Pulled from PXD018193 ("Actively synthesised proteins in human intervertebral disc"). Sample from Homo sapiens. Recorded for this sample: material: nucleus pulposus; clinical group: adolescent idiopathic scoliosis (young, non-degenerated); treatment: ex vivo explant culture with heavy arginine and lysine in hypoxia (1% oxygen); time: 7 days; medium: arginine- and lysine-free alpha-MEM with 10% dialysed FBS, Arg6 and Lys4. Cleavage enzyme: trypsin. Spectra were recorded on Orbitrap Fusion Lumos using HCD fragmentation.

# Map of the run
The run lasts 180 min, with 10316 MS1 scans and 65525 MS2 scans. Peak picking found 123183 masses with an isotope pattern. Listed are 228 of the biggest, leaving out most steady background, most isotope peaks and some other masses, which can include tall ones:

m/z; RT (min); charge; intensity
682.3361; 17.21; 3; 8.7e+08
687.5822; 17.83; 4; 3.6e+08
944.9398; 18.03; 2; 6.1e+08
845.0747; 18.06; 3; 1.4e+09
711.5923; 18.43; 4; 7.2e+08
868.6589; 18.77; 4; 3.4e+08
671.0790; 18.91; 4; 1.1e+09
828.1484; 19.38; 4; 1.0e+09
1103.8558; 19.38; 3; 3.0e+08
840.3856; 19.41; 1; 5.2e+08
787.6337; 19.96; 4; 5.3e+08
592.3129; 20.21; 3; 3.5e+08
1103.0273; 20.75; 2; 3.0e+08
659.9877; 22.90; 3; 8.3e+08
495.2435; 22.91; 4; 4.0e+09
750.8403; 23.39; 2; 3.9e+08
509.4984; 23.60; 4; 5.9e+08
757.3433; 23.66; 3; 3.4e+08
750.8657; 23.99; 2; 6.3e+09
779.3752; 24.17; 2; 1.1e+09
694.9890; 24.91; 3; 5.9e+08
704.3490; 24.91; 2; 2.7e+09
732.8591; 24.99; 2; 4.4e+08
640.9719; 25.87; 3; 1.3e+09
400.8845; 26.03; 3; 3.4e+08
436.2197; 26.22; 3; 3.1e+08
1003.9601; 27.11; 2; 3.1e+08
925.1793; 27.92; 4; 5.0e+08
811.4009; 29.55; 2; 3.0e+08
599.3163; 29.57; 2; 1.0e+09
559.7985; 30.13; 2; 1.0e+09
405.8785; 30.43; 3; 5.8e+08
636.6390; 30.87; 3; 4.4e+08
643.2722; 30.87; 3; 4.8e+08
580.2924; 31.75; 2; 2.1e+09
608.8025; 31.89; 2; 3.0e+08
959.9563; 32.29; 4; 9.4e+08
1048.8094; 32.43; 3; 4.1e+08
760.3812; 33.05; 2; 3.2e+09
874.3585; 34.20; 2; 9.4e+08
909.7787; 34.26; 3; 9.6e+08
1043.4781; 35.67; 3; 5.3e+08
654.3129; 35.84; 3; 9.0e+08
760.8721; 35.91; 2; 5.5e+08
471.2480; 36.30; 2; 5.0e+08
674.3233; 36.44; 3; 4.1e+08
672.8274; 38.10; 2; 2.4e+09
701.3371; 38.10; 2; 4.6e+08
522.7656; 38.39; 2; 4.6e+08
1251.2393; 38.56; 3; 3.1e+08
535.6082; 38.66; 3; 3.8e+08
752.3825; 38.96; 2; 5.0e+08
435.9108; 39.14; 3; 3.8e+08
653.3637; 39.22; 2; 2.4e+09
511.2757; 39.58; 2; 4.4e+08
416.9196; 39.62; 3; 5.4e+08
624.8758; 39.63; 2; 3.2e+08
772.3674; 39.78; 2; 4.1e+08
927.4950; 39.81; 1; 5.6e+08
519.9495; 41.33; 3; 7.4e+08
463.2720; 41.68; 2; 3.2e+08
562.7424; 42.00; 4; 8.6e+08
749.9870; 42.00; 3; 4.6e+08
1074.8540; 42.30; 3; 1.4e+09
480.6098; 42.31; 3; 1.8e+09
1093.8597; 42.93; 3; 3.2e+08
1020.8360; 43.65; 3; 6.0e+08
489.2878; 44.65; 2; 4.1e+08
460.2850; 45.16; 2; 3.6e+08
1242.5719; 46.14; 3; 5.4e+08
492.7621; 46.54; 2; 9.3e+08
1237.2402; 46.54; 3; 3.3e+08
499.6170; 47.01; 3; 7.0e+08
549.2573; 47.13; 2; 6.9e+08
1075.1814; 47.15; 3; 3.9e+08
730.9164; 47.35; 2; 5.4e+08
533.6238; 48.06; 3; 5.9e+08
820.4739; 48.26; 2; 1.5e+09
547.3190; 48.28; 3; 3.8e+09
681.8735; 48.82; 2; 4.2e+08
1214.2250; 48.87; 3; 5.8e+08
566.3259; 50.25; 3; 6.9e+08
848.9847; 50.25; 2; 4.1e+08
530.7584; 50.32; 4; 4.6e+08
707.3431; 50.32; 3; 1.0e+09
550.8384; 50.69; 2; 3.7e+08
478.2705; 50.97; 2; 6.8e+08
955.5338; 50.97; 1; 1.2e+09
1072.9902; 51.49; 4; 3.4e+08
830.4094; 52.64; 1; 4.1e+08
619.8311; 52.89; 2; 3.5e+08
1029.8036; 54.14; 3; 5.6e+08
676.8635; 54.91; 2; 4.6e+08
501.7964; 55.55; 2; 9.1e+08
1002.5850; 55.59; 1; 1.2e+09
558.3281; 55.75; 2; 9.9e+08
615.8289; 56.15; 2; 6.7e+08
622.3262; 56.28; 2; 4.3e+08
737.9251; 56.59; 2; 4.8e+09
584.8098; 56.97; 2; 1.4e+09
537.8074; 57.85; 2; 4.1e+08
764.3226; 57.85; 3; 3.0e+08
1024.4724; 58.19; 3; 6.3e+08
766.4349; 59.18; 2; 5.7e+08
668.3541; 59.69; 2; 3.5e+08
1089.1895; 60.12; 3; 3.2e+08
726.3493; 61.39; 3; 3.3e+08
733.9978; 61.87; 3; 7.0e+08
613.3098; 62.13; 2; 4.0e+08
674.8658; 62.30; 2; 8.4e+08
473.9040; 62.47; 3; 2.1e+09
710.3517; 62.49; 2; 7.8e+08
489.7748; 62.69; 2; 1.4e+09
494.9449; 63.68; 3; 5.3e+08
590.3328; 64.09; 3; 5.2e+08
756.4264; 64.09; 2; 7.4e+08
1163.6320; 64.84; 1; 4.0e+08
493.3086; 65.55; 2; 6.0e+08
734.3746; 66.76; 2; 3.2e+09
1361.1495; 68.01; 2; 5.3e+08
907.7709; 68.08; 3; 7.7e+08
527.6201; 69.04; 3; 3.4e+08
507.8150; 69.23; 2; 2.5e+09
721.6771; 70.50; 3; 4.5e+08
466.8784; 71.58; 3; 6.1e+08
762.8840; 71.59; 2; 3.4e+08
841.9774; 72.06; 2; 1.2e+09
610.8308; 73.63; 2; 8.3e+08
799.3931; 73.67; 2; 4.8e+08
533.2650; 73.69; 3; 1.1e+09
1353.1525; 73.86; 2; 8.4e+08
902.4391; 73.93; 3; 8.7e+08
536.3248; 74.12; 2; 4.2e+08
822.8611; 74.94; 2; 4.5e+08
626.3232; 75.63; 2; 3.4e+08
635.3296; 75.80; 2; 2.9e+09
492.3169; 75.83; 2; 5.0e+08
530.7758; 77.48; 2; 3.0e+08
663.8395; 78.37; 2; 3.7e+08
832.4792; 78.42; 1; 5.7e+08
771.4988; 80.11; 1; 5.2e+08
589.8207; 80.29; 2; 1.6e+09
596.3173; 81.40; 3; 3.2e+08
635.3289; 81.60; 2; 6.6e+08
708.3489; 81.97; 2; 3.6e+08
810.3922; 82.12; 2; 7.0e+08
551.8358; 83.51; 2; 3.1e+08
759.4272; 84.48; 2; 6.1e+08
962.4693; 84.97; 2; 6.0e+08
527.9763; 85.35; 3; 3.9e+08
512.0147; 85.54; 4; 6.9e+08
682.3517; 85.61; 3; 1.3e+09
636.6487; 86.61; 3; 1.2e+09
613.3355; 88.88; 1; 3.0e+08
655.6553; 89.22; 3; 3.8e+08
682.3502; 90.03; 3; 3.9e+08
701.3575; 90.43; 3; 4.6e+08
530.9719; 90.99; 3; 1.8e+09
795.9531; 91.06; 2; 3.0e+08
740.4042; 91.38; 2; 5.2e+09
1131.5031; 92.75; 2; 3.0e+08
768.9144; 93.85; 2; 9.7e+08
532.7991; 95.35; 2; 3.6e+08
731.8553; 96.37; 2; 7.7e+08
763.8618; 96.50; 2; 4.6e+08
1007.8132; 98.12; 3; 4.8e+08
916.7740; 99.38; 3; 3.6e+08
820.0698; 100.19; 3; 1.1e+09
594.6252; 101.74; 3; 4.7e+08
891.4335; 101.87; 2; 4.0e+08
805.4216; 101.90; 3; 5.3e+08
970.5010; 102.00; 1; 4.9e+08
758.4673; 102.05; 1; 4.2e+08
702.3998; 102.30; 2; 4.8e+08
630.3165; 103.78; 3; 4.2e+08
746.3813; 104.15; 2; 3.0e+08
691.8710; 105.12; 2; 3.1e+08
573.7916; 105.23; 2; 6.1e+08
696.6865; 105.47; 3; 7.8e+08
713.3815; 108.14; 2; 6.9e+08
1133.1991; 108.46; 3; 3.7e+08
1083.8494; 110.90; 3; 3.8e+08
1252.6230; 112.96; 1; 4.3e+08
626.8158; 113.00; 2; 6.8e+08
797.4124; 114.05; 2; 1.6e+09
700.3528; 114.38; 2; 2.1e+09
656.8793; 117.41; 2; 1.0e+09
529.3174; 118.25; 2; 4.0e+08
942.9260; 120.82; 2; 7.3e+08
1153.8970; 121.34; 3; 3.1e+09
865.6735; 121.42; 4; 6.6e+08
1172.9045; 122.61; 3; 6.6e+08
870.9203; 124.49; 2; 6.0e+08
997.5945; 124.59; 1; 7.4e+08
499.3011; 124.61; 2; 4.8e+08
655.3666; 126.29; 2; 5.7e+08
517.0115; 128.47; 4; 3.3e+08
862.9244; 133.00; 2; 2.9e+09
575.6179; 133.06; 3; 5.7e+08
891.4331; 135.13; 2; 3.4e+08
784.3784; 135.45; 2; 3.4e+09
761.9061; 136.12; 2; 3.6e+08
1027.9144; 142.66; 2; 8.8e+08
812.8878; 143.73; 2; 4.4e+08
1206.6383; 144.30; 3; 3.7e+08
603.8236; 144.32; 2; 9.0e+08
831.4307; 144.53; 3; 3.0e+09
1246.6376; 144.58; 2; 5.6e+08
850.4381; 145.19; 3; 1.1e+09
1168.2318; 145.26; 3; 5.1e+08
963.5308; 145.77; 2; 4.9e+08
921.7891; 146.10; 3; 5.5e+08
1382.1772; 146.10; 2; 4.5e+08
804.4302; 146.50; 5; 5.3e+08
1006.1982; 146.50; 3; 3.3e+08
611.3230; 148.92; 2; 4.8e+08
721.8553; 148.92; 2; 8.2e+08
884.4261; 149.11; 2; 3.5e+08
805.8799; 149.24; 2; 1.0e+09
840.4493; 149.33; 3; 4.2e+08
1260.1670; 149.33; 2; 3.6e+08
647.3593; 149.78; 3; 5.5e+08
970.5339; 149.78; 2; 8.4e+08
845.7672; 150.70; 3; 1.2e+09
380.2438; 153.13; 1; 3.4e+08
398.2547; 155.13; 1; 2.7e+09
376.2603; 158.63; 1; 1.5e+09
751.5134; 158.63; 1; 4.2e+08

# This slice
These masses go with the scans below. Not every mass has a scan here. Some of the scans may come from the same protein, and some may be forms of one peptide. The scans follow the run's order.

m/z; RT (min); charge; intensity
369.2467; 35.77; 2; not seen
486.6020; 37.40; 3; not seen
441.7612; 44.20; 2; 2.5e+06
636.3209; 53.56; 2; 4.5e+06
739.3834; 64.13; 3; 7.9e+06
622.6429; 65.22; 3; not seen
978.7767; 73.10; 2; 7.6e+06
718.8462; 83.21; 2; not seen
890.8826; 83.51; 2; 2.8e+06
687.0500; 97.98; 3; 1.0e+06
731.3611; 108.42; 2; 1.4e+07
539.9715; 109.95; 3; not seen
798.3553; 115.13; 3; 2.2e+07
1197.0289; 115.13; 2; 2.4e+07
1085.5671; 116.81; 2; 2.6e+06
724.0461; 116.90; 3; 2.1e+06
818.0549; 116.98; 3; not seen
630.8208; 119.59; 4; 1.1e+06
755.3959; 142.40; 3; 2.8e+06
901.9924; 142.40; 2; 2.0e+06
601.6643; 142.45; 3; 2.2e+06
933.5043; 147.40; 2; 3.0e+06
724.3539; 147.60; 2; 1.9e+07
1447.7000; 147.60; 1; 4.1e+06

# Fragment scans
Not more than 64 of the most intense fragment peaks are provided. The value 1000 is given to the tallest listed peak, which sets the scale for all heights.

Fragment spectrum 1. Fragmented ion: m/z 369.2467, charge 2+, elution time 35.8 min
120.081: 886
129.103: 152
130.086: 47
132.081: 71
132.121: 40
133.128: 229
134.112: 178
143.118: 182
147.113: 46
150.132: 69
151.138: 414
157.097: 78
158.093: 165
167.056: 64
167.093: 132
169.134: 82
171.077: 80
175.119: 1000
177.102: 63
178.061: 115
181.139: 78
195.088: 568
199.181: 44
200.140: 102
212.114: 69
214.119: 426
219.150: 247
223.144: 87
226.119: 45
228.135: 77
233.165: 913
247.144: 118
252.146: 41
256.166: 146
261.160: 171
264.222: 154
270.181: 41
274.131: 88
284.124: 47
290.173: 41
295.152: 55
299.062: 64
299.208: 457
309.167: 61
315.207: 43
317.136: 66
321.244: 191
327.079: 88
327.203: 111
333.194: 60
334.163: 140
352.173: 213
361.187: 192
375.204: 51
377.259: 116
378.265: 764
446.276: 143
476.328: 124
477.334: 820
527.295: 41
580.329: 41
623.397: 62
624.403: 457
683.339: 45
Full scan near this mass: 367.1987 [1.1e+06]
Assigned peaks:
mz,ion
151.138,y1 +K[Label:2H(4)]
264.222,y2 +I
321.244,y3 +G
378.265,y4 +G
477.334,y5 +V
624.403,y6 +F
261.160,b2 +IF
133.128,y1-H2O
134.112,y1-NH3
233.165,a2
129.103,VG-CO internal
157.097,VG internal
214.119,VGG internal
219.150,FV-CO internal
228.135,GGI internal
247.144,FV internal
327.203,VGGI internal
361.187,FVGG internal
120.081,imm. F
Peptide candidates:
- IFVGGIK[Label:2H(4)] - 98%
Source protein: Heterogeneous nuclear ribonucleoprotein A1 (HNRNPA1, P09651) (or a close relative)

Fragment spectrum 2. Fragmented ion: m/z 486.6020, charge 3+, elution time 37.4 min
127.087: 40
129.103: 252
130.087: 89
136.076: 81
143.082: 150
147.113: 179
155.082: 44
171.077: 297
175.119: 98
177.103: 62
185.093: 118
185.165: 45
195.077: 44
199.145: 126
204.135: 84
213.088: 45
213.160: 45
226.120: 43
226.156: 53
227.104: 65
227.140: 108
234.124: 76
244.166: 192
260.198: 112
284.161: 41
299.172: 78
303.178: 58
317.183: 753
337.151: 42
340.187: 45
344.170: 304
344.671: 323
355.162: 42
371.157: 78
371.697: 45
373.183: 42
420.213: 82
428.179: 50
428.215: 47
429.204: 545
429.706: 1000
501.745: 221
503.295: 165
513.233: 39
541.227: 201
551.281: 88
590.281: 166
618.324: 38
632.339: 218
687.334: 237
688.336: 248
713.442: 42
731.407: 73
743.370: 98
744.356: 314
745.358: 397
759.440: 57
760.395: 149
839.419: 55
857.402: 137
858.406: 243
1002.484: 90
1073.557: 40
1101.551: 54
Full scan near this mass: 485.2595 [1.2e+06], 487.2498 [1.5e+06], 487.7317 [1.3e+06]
Assigned peaks:
mz,ion
147.113,y1 +K
244.166,y2 +P
839.419,b7
420.213,b7++
1002.484,b8 +Y
501.745,b8++
1101.551,b9 +V
551.281,b9++
129.103,y1-H2O
130.087,y1-NH3
226.156,y2-H2O
227.140,y2-NH3
355.162,b6-NH3++
1073.557,a9
136.076,imm. Y
Peptide candidates:
- HGDRYPLYVIPK - 90%
Source protein: 2-phosphoxylose phosphatase 1 (PXYLP1, Q8TE99)

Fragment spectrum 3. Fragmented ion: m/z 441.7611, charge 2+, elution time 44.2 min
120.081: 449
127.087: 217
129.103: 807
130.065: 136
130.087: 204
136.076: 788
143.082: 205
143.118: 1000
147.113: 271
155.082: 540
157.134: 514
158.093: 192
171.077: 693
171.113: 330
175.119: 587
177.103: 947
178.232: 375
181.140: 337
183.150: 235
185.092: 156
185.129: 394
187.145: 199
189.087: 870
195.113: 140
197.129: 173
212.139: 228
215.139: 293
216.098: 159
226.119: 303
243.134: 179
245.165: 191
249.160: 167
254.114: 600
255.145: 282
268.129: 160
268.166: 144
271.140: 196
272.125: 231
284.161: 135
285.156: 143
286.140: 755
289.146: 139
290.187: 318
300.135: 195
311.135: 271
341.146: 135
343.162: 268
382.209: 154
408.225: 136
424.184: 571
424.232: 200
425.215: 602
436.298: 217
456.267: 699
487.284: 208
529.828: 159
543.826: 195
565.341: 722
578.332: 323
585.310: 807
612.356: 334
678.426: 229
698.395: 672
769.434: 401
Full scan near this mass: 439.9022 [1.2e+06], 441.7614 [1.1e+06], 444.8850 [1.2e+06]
Assigned peaks:
mz,ion
181.140,y1 +R[Label:13C(6)]
456.267,y4 +AGF
585.310,y5 +E
698.395,y6 +I
769.434,y7 +A
185.129,b2 +LA
157.134,a2
120.081,imm. F
Peptide candidates:
- LAIEAGFR[Label:13C(6)] - 99%
Source protein: Aldo-keto reductase family 1 member C1 (AKR1C1, Q04828) (or a close relative)

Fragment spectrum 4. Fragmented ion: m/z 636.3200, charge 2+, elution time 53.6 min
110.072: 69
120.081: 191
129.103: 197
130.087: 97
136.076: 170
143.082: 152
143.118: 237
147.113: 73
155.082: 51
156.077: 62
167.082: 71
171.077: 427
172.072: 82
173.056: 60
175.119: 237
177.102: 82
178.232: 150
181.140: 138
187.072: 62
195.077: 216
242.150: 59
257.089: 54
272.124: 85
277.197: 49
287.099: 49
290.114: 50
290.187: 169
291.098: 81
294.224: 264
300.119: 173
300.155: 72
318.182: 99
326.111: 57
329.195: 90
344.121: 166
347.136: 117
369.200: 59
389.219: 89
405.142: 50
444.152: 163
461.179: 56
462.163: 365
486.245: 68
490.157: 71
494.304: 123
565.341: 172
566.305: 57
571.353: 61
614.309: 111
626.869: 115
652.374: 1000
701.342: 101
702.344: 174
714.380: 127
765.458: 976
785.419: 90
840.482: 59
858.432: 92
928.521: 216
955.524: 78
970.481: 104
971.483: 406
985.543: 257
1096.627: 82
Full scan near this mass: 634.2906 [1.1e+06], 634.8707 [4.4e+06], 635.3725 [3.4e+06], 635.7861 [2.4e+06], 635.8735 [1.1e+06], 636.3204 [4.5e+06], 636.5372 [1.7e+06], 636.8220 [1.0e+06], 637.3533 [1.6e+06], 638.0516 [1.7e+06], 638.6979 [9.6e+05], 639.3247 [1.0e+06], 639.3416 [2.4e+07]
Assigned peaks:
mz,ion
181.140,y1 +R[Label:13C(6)]
294.224,y2 +L
494.304,y4 +AE
565.341,y5 +A
652.374,y6 +S
765.458,y7 +I
928.521,y8 +Y
985.543,y9 +G
173.056,b2 +DG
287.099,b3 +N
344.121,b4 +G
277.197,y2-NH3
326.111,b4-H2O
490.157,b5-NH3
272.124,AAE internal
136.076,imm. Y
Peptide candidates:
- DGNGYISAAELR[Label:13C(6)] - 99%
Source protein: Calmodulin-1 (CALM1, P0DP23)

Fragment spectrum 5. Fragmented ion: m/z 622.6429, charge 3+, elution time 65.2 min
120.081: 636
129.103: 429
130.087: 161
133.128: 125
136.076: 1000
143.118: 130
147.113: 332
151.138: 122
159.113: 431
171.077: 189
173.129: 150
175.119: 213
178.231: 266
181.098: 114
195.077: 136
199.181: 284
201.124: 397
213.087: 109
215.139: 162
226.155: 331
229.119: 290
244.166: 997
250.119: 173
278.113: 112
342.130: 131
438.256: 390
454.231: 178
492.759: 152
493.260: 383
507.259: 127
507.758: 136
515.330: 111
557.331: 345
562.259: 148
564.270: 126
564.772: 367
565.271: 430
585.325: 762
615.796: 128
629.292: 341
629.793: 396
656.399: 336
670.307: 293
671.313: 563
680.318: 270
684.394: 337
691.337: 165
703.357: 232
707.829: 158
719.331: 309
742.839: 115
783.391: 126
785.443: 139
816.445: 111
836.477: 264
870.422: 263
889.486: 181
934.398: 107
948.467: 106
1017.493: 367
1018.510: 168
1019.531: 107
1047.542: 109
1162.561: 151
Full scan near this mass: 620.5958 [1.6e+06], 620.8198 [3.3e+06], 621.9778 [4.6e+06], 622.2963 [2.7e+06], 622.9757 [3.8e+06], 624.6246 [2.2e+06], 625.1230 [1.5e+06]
Assigned peaks:
mz,ion
151.138,y1 +K[Label:2H(4)]
438.256,b4
585.325,b5 +F
684.394,b6 +V
785.443,b7 +T
1047.542,b9 +FD
1162.561,b10 +D
707.829,b12++ +HD
133.128,y1-H2O
742.839,b13-NH3++
557.331,a5
656.399,a6
120.081,imm. F
Peptide candidates:
- R[Label:13C(6)]GFAFVTFDDHDSVDK[Label:2H(4)] - 99%
Source protein: Heterogeneous nuclear ribonucleoprotein A1 (HNRNPA1, P09651) (or a close relative)

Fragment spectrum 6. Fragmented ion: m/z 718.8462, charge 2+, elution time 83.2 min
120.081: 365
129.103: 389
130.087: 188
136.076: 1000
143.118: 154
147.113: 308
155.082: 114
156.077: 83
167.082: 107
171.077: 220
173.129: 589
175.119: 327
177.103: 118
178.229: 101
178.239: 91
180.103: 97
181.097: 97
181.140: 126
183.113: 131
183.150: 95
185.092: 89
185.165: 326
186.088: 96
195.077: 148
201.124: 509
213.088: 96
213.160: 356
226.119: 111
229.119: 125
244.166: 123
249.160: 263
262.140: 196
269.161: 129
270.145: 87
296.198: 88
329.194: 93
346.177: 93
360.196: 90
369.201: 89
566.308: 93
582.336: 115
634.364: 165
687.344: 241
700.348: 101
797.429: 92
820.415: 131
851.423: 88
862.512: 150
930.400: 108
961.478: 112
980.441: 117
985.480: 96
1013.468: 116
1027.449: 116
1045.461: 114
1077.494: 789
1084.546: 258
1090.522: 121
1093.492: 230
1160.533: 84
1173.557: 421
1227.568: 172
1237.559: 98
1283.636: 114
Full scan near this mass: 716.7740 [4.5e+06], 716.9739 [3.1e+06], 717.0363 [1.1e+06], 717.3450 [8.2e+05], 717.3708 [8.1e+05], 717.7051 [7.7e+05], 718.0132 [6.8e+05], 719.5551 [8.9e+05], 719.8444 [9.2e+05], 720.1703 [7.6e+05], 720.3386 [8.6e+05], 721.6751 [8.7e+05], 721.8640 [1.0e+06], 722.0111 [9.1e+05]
Assigned peaks:
mz,ion
175.119,y1 +R
820.415,y6
980.441,y7 +C[Carbamidomethyl]
1077.494,y8 +P
213.160,b2 +VI
360.196,b3 +M[Oxidation]
1160.533,y9-CH4SO
296.198,b3-CH4SO
185.165,a2
Peptide candidates:
- VIM[Oxidation]PC[Carbamidomethyl]SWW[Oxidation]VAR - 30%
- VIM[Oxidation]PC[Carbamidomethyl]SW[Oxidation]WVAR - 30%
Same sequence; the site is what is uncertain.
Source protein: Leukocyte cell-derived chemotaxin 1 (CNMD, O75829), if the peptide is right

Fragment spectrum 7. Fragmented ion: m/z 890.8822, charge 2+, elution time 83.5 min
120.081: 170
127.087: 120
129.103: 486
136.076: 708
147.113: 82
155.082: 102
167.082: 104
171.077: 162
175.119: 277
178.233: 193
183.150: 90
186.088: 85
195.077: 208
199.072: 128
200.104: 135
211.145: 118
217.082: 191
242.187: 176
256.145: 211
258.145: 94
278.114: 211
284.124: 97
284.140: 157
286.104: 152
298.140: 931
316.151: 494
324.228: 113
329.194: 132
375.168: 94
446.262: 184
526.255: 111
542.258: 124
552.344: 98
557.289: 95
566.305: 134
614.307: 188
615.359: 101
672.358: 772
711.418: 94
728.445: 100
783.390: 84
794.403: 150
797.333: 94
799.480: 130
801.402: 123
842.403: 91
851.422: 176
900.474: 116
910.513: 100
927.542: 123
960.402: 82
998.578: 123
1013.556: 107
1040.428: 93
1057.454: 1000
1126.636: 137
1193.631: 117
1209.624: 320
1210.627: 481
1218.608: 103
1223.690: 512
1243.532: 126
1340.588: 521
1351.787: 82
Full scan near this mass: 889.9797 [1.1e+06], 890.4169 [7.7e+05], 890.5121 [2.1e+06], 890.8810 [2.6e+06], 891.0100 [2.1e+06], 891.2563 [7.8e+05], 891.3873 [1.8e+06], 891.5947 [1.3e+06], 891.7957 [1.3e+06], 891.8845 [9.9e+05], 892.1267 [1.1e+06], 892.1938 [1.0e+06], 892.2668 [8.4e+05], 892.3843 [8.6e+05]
Assigned peaks:
mz,ion
175.119,y1 +R
797.333,y6
960.402,y7 +Y
1057.454,y8 +P
1243.532,y9 +W
1340.588,y10 +P
278.114,b3 +GGY
1040.428,y8-NH3
375.168,PYN internal
136.076,imm. Y
Peptide candidates:
- GGYYPWPYNYQGC[Carbamidomethyl]R - 99%
Source protein: Leukocyte cell-derived chemotaxin 1 (CNMD, O75829)

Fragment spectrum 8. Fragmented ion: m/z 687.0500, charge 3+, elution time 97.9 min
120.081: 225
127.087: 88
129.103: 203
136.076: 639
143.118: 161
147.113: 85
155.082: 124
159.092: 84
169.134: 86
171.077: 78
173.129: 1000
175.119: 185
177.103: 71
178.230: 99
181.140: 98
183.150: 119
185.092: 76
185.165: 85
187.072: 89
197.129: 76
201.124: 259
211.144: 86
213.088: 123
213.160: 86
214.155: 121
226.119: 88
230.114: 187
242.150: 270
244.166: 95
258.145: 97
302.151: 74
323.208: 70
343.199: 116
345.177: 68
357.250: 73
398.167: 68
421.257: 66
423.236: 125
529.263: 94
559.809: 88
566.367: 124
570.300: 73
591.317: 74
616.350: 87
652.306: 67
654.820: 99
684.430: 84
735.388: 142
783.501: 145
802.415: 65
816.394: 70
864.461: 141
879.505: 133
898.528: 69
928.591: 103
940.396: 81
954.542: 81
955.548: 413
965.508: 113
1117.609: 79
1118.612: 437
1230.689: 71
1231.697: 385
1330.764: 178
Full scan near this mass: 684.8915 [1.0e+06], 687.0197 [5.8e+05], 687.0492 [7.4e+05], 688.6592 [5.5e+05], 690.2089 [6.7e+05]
Assigned peaks:
mz,ion
181.140,y1 +R[Label:13C(6)]
684.430,y5
783.501,y6 +V
898.528,y7 +D
955.548,y8 +G
1118.612,y9 +Y
559.809,y9++
1231.697,y10 +L
616.350,y10++
1330.764,y11 +V
201.124,b2 +SL
258.145,b3 +G
173.129,a2
185.165,LV-CO internal
187.072,GE internal
213.160,LV internal
214.155,QL-CO internal
230.114,TQ internal
242.150,QL internal
343.199,TQL internal
136.076,imm. Y
Peptide candidates:
- SLGETQLVLYGDVEELK[Label:2H(4)]R[Label:13C(6)] - 99%
Source protein: Cytoskeleton-associated protein 4 (CKAP4, Q07065)

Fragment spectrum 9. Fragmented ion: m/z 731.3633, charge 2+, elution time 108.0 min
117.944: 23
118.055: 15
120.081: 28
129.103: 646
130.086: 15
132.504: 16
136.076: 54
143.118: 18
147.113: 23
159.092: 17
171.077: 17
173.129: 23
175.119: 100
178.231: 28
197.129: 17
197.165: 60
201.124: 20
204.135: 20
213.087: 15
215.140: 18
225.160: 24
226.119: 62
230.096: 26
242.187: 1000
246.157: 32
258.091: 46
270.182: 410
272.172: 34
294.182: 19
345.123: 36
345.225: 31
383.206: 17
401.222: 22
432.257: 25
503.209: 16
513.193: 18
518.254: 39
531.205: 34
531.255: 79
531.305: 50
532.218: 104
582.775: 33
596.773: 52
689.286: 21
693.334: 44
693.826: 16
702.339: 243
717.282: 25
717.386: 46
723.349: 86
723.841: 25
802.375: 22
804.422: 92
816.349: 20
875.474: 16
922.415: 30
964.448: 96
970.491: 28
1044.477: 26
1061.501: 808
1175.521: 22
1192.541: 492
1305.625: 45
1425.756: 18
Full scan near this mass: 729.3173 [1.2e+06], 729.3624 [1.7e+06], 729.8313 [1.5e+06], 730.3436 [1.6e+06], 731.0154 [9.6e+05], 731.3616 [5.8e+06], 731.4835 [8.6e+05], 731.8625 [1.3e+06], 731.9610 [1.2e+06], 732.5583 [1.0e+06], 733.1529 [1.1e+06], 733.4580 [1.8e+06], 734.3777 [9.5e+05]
Assigned peaks:
mz,ion
175.119,y1 +R
246.157,y2 +A
345.225,y3 +V
531.305,y4 +W
717.386,y5 +W
804.422,y6 +S
964.448,y7 +C[Carbamidomethyl]
1061.501,y8 +P
531.255,y8++
1192.541,y9 +M
596.773,y9++
1305.625,y10 +I
270.182,b2 +[Carbamidomethyl]-VI
401.222,b3 +M
1044.477,y8-NH3
1175.521,y9-NH3
129.103,a1
242.187,a2
230.096,PC[Carbamidomethyl]-CO internal
258.091,PC[Carbamidomethyl] internal
345.123,PC[Carbamidomethyl]S internal
531.205,PC[Carbamidomethyl]SW internal
717.282,PC[Carbamidomethyl]SWW internal
816.349,PC[Carbamidomethyl]SWWV internal
159.092,imm. W
Peptide candidates:
- [Carbamidomethyl]-VIMPC[Carbamidomethyl]SWWVAR - 70%
Source protein: Leukocyte cell-derived chemotaxin 1 (CNMD, O75829), if the peptide is right

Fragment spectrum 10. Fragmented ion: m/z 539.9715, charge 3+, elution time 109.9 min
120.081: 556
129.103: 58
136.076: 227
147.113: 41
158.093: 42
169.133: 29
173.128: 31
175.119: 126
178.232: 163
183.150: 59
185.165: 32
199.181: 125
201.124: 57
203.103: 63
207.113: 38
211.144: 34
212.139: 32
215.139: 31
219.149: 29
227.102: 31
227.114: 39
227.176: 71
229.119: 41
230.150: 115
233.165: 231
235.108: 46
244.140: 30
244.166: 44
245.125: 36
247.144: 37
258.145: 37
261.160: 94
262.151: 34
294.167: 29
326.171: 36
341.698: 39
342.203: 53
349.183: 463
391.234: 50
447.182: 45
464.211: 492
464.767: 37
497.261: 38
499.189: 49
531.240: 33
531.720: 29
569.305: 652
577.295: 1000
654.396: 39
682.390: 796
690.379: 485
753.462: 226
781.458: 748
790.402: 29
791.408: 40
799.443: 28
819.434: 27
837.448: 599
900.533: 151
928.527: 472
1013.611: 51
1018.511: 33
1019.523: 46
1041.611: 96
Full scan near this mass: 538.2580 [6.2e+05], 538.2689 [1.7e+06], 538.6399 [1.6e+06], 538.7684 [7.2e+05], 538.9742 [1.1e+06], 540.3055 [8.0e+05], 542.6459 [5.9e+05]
Assigned peaks:
mz,ion
175.119,y1 +R
262.151,y2 +S
349.183,y3 +S
464.211,y4 +D
577.295,y5 +I
690.379,y6 +I
837.448,y7 +F
244.140,b2 +SR
569.305,b5 +PLD
682.390,b6 +L
341.698,b6++
781.458,b7 +V
391.234,b7++
928.527,b8 +F
464.767,b8++
1041.611,b9 +I
158.093,y1-NH3
245.125,y2-NH3
447.182,y4-NH3
819.434,y7-H2O
227.114,b2-NH3
654.396,a6
753.462,a7
900.533,a8
1013.611,a9
183.150,PL-CO internal
199.181,II-CO internal
201.124,LD-CO internal
211.144,PL internal
219.149,VF-CO internal
227.176,II internal
229.119,LD internal
233.165,FI-CO internal
247.144,VF internal
261.160,FI internal
326.171,PLD internal
342.203,LDL internal
120.081,imm. F
Peptide candidates:
- SRPLDLVFIIDSSR - 99%
Source protein: Matrilin-3 (MATN3, O15232)

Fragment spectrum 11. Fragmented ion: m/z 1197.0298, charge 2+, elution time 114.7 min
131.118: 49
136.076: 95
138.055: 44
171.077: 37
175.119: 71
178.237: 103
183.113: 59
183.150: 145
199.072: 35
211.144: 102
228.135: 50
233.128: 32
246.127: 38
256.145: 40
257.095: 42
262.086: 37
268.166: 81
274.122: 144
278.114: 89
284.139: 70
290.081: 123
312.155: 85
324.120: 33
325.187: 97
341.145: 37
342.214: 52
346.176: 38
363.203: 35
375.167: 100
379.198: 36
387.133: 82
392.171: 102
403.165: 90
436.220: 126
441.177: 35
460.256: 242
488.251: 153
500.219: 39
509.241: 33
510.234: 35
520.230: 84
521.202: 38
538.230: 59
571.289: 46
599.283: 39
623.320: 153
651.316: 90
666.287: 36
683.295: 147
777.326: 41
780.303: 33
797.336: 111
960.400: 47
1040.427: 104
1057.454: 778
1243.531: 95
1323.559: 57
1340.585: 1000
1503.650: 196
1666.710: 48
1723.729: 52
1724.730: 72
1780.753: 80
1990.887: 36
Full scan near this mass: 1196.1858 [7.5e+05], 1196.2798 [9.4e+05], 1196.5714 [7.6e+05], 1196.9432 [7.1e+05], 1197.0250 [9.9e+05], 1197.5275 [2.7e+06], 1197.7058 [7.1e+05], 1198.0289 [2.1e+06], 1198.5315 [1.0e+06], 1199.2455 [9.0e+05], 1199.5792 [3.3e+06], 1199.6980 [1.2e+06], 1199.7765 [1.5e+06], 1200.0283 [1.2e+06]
Compared with scan 7, the neutral mass is about 612.30 Da heavier. The peaks in common include scan 7's y1, y6, y7, y8, y9 and y10.
Assigned peaks:
mz,ion
175.119,y1 +R
392.171,y3 +GC[Carbamidomethyl]
520.230,y4 +Q
683.295,y5 +Y
797.336,y6 +N
960.400,y7 +Y
1057.454,y8 +P
1243.531,y9 +W
1340.585,y10 +P
1503.650,y11 +Y
1666.710,y12 +Y
1723.729,y13 +G
1780.753,y14 +G
1990.887,y16 +PL
274.122,b2 +IC[Carbamidomethyl]
403.165,b3 +E
500.219,b4 +P
780.303,y6-NH3
1040.427,y8-NH3
1323.559,y10-NH3
246.127,a2
375.167,a3
183.150,PL-CO internal
211.144,PL internal
228.135,LGG internal
256.145,PW-CO internal
262.086,C[Carbamidomethyl]E-CO internal
268.166,PLG internal
278.114,YN internal
284.139,PW internal
290.081,C[Carbamidomethyl]E internal
325.187,PLGG internal
387.133,C[Carbamidomethyl]EP internal
441.177,YNY internal
488.251,PLGGY internal
538.230,PYNY internal
651.316,PLGGYY internal
666.287,PYNYQ internal
136.076,imm. Y
1724.730,y13 iso1
Peptide candidates:
- IC[Carbamidomethyl]EPLGGYYPWPYNYQGC[Carbamidomethyl]R - 99%
Source protein: Leukocyte cell-derived chemotaxin 1 (CNMD, O75829)

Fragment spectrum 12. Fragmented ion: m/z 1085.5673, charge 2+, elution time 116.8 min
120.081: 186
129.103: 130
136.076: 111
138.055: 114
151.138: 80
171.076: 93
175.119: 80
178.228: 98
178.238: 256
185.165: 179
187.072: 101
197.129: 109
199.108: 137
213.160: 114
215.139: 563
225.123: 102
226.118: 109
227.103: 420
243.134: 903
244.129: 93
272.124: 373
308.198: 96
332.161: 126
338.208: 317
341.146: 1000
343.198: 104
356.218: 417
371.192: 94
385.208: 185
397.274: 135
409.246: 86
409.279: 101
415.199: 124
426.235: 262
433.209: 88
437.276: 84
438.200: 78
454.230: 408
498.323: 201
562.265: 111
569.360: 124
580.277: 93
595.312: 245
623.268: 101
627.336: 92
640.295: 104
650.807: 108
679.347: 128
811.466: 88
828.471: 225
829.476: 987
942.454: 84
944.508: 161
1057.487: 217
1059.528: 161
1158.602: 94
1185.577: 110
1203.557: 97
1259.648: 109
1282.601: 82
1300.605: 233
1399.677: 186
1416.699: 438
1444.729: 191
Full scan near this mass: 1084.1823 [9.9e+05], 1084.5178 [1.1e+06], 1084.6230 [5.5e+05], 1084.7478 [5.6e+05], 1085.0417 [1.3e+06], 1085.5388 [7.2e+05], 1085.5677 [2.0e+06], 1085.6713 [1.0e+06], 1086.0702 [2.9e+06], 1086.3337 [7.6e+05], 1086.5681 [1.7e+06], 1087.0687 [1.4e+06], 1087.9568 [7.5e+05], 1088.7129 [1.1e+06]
Assigned peaks:
mz,ion
151.138,y1 +K[Label:2H(4)]
397.274,y3 +FV
498.323,y4 +T
569.360,y5 +A
829.476,y7 +PY
944.508,y8 +D
1059.528,y9 +D
1158.602,y10 +V
1259.648,y11 +T
1444.729,y13 +GQ
243.134,b2 +EI
356.218,b3 +L
627.336,b6 +VGD
811.466,y7-H2O
225.123,b2-H2O
338.208,b3-H2O
437.276,b4-H2O
215.139,a2
272.124,VGD internal
332.161,PYA internal
371.192,VGDV internal
385.208,LVGD internal
433.209,PYAT internal
580.277,PYATF internal
679.347,PYATFV internal
120.081,imm. F
136.076,imm. Y
Peptide candidates:
- EILVGDVGQTVDDPYATFVK[Label:2H(4)] - 99%
Source protein: Cofilin-1 (CFL1, P23528)

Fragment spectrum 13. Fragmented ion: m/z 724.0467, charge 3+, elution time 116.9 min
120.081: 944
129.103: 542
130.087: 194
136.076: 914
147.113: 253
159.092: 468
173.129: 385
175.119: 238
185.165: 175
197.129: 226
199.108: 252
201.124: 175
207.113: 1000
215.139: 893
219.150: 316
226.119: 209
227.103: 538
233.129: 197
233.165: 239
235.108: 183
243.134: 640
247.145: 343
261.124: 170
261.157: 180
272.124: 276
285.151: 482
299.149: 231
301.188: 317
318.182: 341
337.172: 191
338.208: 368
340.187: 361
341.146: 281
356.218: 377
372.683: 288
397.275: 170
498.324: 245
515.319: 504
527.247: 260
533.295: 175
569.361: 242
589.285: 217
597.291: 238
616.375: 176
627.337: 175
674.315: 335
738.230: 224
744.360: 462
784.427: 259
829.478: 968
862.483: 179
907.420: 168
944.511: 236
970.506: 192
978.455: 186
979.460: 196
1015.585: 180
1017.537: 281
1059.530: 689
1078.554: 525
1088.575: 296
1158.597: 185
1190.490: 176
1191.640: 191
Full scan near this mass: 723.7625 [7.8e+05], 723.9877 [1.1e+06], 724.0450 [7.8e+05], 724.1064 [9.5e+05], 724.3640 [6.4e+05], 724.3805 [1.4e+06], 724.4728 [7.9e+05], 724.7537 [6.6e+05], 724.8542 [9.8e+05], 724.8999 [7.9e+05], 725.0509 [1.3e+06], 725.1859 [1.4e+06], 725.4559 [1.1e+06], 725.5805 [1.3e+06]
Same neutral mass as scan 12, at another charge and at about the same time. Recurring here: that scan's b6, y3, y4, y5, y7, y8, y9 and y10.
Assigned peaks:
mz,ion
397.275,y3 +FVK[Label:2H(4)]
498.324,y4 +T
569.361,y5 +A
829.478,y7 +PY
944.511,y8 +D
1059.530,y9 +D
1158.597,y10 +V
243.134,b2 +EI
356.218,b3 +L
627.337,b6 +VGD
338.208,b3-H2O
215.139,a2
272.124,VGD internal
120.081,imm. F
136.076,imm. Y
Peptide candidates:
- EILVGDVGQTVDDPYATFVK[Label:2H(4)] - 99%
Source protein: Cofilin-1 (CFL1, P23528)

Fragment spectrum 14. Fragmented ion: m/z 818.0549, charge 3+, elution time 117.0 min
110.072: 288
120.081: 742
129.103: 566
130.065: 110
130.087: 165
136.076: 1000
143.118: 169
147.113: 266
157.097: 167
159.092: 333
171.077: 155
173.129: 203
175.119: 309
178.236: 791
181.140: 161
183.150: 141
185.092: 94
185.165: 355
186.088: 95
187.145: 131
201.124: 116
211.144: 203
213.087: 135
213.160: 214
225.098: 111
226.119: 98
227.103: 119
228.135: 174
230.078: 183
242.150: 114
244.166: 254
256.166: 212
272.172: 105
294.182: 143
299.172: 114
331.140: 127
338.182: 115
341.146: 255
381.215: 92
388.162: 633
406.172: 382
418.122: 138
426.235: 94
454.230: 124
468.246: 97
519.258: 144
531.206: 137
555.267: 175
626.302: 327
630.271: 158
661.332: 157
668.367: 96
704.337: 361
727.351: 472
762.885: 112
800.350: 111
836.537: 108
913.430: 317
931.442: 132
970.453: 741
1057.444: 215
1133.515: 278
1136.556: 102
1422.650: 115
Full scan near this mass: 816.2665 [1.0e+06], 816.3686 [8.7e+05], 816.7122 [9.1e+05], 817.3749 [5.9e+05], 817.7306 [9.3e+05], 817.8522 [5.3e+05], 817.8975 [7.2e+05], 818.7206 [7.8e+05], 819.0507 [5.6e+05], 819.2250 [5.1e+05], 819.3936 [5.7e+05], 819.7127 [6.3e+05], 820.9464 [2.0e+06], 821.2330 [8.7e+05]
Assigned peaks:
mz,ion
181.140,y1 +R[Label:13C(6)]
555.267,y4 +NME
626.302,y5 +A
727.351,y6 +T
913.430,y7 +W
970.453,y8 +G
1133.515,y9 +Y
1422.650,y12 +TST
213.160,b2 +LV
931.442,b8
800.350,b7-H2O
185.165,a2
418.122,PC[Carbamidomethyl]C[Carbamidomethyl] internal
531.206,PC[Carbamidomethyl]C[Carbamidomethyl]I internal
630.271,PC[Carbamidomethyl]C[Carbamidomethyl]IV internal
136.076,imm. Y
159.092,imm. W
Peptide candidates:
- LVTSPC[Carbamidomethyl]C[Carbamidomethyl]IVTSTYGWTANMER[Label:13C(6)] - 99%
Source protein: Heat shock protein HSP 90-alpha (HSP90AA1, P07900)

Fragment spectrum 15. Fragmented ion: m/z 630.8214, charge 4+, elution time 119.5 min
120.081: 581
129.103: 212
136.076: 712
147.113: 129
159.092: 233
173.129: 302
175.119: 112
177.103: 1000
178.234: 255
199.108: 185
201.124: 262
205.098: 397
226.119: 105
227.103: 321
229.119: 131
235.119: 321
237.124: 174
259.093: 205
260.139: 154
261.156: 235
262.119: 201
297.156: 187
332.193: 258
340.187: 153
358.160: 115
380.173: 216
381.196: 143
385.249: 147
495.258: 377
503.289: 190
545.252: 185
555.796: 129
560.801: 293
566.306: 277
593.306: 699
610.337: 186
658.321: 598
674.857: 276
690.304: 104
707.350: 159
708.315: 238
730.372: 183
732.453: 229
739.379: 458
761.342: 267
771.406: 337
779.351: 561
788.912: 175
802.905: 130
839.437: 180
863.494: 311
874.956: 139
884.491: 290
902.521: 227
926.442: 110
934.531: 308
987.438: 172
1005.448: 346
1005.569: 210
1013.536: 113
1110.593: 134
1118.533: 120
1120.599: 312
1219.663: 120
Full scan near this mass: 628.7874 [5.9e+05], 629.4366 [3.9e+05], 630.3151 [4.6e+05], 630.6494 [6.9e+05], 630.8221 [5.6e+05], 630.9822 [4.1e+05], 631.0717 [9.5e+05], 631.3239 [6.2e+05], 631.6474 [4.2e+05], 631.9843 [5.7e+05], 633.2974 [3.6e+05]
Assigned peaks:
mz,ion
385.249,y3 +PHK[Label:2H(4)]
732.453,y6 +NAR[Label:13C(6)]
863.494,y7 +M
934.531,y8 +A
1005.569,y9 +A
503.289,y9++
1120.599,y10 +D
560.801,y10++
1219.663,y11 +V
610.337,y11++
674.857,y12++ +E
739.379,y13++ +E
788.912,y14++ +V
839.437,y15++ +T
874.956,y16++ +A
205.098,b2 +GF
262.119,b3 +G
730.372,y13-H2O++
926.442,b9-H2O
177.103,a2
173.129,VT-CO internal
201.124,VT internal
229.119,VE internal
235.119,PH internal
259.093,EE internal
358.160,VEE internal
120.081,imm. F
136.076,imm. Y
Peptide candidates:
- GFGFVTYATVEEVDAAMNAR[Label:13C(6)]PHK[Label:2H(4)] - 99%
Source protein: Heterogeneous nuclear ribonucleoprotein A1 (HNRNPA1, P09651) (or a close relative)

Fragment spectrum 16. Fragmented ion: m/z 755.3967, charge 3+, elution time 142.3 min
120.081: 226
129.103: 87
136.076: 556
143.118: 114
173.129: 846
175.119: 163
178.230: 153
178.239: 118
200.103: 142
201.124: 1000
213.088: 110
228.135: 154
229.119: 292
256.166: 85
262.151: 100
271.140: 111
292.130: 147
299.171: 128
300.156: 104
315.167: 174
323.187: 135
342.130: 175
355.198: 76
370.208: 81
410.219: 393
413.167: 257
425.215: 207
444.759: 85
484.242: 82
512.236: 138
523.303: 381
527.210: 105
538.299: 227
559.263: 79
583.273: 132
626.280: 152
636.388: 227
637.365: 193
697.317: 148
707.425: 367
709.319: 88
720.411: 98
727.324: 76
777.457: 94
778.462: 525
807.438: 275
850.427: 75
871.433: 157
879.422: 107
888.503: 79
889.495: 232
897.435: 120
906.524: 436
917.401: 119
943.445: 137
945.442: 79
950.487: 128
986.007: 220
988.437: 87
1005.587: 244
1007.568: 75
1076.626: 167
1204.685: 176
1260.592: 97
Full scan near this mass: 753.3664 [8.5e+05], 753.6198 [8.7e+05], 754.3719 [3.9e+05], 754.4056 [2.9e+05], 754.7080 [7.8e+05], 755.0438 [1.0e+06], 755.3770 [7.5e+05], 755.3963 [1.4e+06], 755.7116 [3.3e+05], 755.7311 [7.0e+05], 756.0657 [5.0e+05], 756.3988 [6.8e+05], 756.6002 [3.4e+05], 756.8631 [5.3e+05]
Assigned peaks:
mz,ion
323.187,y3 +GDK[Label:2H(4)]
410.219,y4 +S
523.303,y5 +L
636.388,y6 +I
707.425,y7 +A
778.462,y8 +A
906.524,y9 +Q
1005.587,y10 +V
1076.626,y11 +A
1204.685,y13 +GA
201.124,b2 +SI
315.167,b3 +N
727.324,b7
897.435,b9 +VA
888.503,y9-H2O
889.495,y9-NH3
444.759,y9-H2O++
709.319,b7-H2O
879.422,b9-H2O
173.129,a2
200.103,QA internal
213.088,PD internal
228.135,IN internal
256.166,AAI internal
271.140,QAA internal
292.130,AYG internal
299.171,AVQ internal
300.156,EAV internal
342.130,PDE internal
370.208,AAVQ internal
413.167,PDEA internal
512.236,PDEAV internal
583.273,PDEAVA internal
136.076,imm. Y
Peptide candidates:
- SINPDEAVAYGAAVQAAILSGDK[Label:2H(4)] - 99%
Source protein: Heat shock cognate 71 kDa protein (HSPA8, P11142)

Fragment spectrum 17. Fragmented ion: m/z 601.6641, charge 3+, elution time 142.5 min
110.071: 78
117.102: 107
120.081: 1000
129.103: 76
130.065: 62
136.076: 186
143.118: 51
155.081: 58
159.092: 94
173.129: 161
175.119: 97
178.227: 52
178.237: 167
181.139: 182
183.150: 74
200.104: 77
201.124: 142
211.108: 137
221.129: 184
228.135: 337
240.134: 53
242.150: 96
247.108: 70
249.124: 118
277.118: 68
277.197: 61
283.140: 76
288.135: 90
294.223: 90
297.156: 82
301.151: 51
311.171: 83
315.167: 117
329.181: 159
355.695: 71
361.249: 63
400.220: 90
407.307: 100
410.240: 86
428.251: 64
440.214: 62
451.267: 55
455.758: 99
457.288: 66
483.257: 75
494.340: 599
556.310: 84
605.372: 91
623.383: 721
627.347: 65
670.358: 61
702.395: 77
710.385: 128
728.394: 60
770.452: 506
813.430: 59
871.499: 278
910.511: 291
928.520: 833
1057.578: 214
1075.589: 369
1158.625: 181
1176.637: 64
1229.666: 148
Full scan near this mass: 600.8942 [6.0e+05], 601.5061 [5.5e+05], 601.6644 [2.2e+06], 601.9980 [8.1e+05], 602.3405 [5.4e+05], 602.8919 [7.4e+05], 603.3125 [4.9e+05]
Assigned peaks:
mz,ion
181.139,y1 +R[Label:13C(6)]
294.223,y2 +L
407.307,y3 +I
494.340,y4 +S
623.383,y5 +E
770.452,y6 +F
871.499,y7 +T
928.520,y8 +G
1075.589,y9 +F
1176.637,y10 +T
228.135,b2 +VQ
315.167,b3 +S
428.251,b4 +L
556.310,b5 +Q
627.347,b6 +A
728.394,b7 +T
277.197,y2-NH3
605.372,y5-H2O
910.511,y8-H2O
455.758,y8-H2O++
1057.578,y9-H2O
1158.625,y10-H2O
1229.666,y11-H2O
211.108,b2-NH3
297.156,b3-H2O
410.240,b4-H2O
710.385,b7-H2O
173.129,SL-CO internal
200.104,QA internal
201.124,SL internal
221.129,TF-CO internal
242.150,LQ internal
249.124,TF internal
277.118,FE internal
283.140,QAT-H2O internal
301.151,QAT internal
311.171,QSL-H2O internal
329.181,QSL internal
400.220,SLQA internal
120.081,imm. F
Peptide candidates:
- VQSLQATFGTFESILR[Label:13C(6)] - 99%
Source protein: Cytoskeleton-associated protein 4 (CKAP4, Q07065)

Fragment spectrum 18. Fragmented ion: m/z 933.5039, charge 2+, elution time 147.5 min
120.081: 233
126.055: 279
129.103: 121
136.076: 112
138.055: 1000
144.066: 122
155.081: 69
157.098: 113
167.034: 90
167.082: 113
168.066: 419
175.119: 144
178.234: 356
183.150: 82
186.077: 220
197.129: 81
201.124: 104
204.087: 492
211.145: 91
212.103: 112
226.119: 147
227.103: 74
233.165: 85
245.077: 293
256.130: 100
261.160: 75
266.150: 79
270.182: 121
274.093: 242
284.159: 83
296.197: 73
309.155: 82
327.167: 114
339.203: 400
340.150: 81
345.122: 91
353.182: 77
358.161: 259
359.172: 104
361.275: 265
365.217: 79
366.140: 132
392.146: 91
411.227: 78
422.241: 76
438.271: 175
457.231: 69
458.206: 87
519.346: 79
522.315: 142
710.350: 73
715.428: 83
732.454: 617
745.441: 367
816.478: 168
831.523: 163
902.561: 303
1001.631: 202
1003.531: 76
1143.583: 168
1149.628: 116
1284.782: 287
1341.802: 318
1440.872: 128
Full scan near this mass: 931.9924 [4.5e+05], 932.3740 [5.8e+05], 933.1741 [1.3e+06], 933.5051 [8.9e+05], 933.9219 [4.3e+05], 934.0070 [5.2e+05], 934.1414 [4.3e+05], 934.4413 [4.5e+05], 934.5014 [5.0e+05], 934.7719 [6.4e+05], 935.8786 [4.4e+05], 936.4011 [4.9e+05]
Assigned peaks:
mz,ion
361.275,y3 +PLK[Label:2H(4)]
519.346,y5 +SA
745.441,y7 +PE
816.478,y8 +A
1149.628,y10 +FW
245.077,b2 +ED
358.161,b3 +L
457.231,b4 +V
340.150,b3-H2O
120.081,imm. F
Peptide candidates:
- EDLVFIFWAPESAPLK[Label:2H(4)] - 99%
Source protein: Cofilin-1 (CFL1, P23528) (or a close relative)

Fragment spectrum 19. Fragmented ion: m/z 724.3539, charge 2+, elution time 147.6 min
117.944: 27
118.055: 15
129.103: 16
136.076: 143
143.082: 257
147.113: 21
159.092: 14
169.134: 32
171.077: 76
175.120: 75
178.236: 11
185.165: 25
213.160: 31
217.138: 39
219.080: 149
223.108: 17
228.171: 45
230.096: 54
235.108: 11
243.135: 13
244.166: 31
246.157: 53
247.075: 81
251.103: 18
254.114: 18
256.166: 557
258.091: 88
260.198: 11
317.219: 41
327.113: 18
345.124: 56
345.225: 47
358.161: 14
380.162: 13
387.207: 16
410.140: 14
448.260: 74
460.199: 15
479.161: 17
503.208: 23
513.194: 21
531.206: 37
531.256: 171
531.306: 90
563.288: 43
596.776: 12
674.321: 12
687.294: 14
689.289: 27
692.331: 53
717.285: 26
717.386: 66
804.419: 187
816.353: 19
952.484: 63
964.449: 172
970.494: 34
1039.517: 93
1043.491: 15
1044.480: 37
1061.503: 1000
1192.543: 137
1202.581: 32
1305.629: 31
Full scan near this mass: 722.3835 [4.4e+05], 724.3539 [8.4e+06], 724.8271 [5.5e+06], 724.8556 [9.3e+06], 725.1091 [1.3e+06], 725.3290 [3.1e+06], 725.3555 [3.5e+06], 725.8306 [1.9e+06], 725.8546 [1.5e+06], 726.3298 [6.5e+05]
Assigned peaks:
mz,ion
175.120,y1 +R
246.157,y2 +A
345.225,y3 +V
531.306,y4 +W
717.386,y5 +W
804.419,y6 +S
964.449,y7 +C[Carbamidomethyl]
1061.503,y8 +P
531.256,y8++
1192.543,y9 +M
596.776,y9++
1305.629,y10 +I
143.082,b1 +[Carbamyl]-V
256.166,b2 +I
387.207,b3 +M
1043.491,y8-H2O
1044.480,y8-NH3
228.171,a2
230.096,PC[Carbamidomethyl]-CO internal
258.091,PC[Carbamidomethyl] internal
327.113,PC[Carbamidomethyl]S-H2O internal
345.124,PC[Carbamidomethyl]S internal
460.199,SWW internal
531.206,PC[Carbamidomethyl]SW internal
717.285,PC[Carbamidomethyl]SWW internal
816.353,PC[Carbamidomethyl]SWWV internal
159.092,imm. W
Peptide candidates:
- [Carbamyl]-VIMPC[Carbamidomethyl]SWWVAR - 85%
Source protein: Leukocyte cell-derived chemotaxin 1 (CNMD, O75829)

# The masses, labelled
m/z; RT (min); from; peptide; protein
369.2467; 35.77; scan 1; IFVGGIK[Label:2H(4)]; HNRNPA1 (or a close relative)
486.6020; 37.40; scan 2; HGDRYPLYVIPK; PXYLP1
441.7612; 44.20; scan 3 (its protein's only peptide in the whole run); LAIEAGFR[Label:13C(6)]; AKR1C1 (or a close relative) (rests on one peptide)
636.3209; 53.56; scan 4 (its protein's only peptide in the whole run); DGNGYISAAELR[Label:13C(6)]; CALM1 (rests on one peptide)
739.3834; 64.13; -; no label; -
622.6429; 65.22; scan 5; R[Label:13C(6)]GFAFVTFDDHDSVDK[Label:2H(4)]; HNRNPA1 (or a close relative)
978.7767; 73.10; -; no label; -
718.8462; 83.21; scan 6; VIM[Oxidation]PC[Carbamidomethyl]SWW[Oxidation]VAR (only a guess); CNMD, if the peptide is right
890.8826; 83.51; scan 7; GGYYPWPYNYQGC[Carbamidomethyl]R; CNMD
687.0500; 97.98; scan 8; SLGETQLVLYGDVEELK[Label:2H(4)]R[Label:13C(6)]; CKAP4
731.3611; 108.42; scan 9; [Carbamidomethyl]-VIMPC[Carbamidomethyl]SWWVAR (uncertain); CNMD, if the peptide is right
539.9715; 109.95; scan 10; SRPLDLVFIIDSSR; MATN3
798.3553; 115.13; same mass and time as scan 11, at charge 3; IC[Carbamidomethyl]EPLGGYYPWPYNYQGC[Carbamidomethyl]R; CNMD
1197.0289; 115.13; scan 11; IC[Carbamidomethyl]EPLGGYYPWPYNYQGC[Carbamidomethyl]R; CNMD
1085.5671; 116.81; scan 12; EILVGDVGQTVDDPYATFVK[Label:2H(4)]; CFL1
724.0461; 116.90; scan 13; EILVGDVGQTVDDPYATFVK[Label:2H(4)]; CFL1
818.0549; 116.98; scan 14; LVTSPC[Carbamidomethyl]C[Carbamidomethyl]IVTSTYGWTANMER[Label:13C(6)]; HSP90AA1
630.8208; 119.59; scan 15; GFGFVTYATVEEVDAAMNAR[Label:13C(6)]PHK[Label:2H(4)]; HNRNPA1 (or a close relative)
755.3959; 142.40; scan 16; SINPDEAVAYGAAVQAAILSGDK[Label:2H(4)]; HSPA8
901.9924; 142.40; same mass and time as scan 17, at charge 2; VQSLQATFGTFESILR[Label:13C(6)]; CKAP4
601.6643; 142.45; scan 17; VQSLQATFGTFESILR[Label:13C(6)]; CKAP4
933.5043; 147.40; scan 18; EDLVFIFWAPESAPLK[Label:2H(4)]; CFL1 (or a close relative)
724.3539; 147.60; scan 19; [Carbamyl]-VIMPC[Carbamidomethyl]SWWVAR; CNMD
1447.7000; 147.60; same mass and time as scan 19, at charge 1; [Carbamyl]-VIMPC[Carbamidomethyl]SWWVAR; CNMD

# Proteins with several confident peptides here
- Scans 1, 5 and 15: 3 peptides of Heterogeneous nuclear ribonucleoprotein A1 (HNRNPA1, P09651). These scans cover residues 56-78, 107-113 and 146-161 of its 372 residues. Each could also come from a close relative.
- Scans 7, 11 and 19: 3 peptides of Leukocyte cell-derived chemotaxin 1 (CNMD, O75829). These scans cover residues 296-314 and 319-329 of its 334 residues. Scans 6 and 9 may belong here too.
- Scans 8 and 17: 2 peptides of Cytoskeleton-associated protein 4 (CKAP4, Q07065). These scans cover residues 162-177 and 474-491 of its 602 residues.
- Scans 12, 13 and 18: 2 peptides of Cofilin-1 (CFL1, P23528). These scans cover residues 54-73 and 97-112 of its 166 residues. 1 of the peptides could also come from a close relative.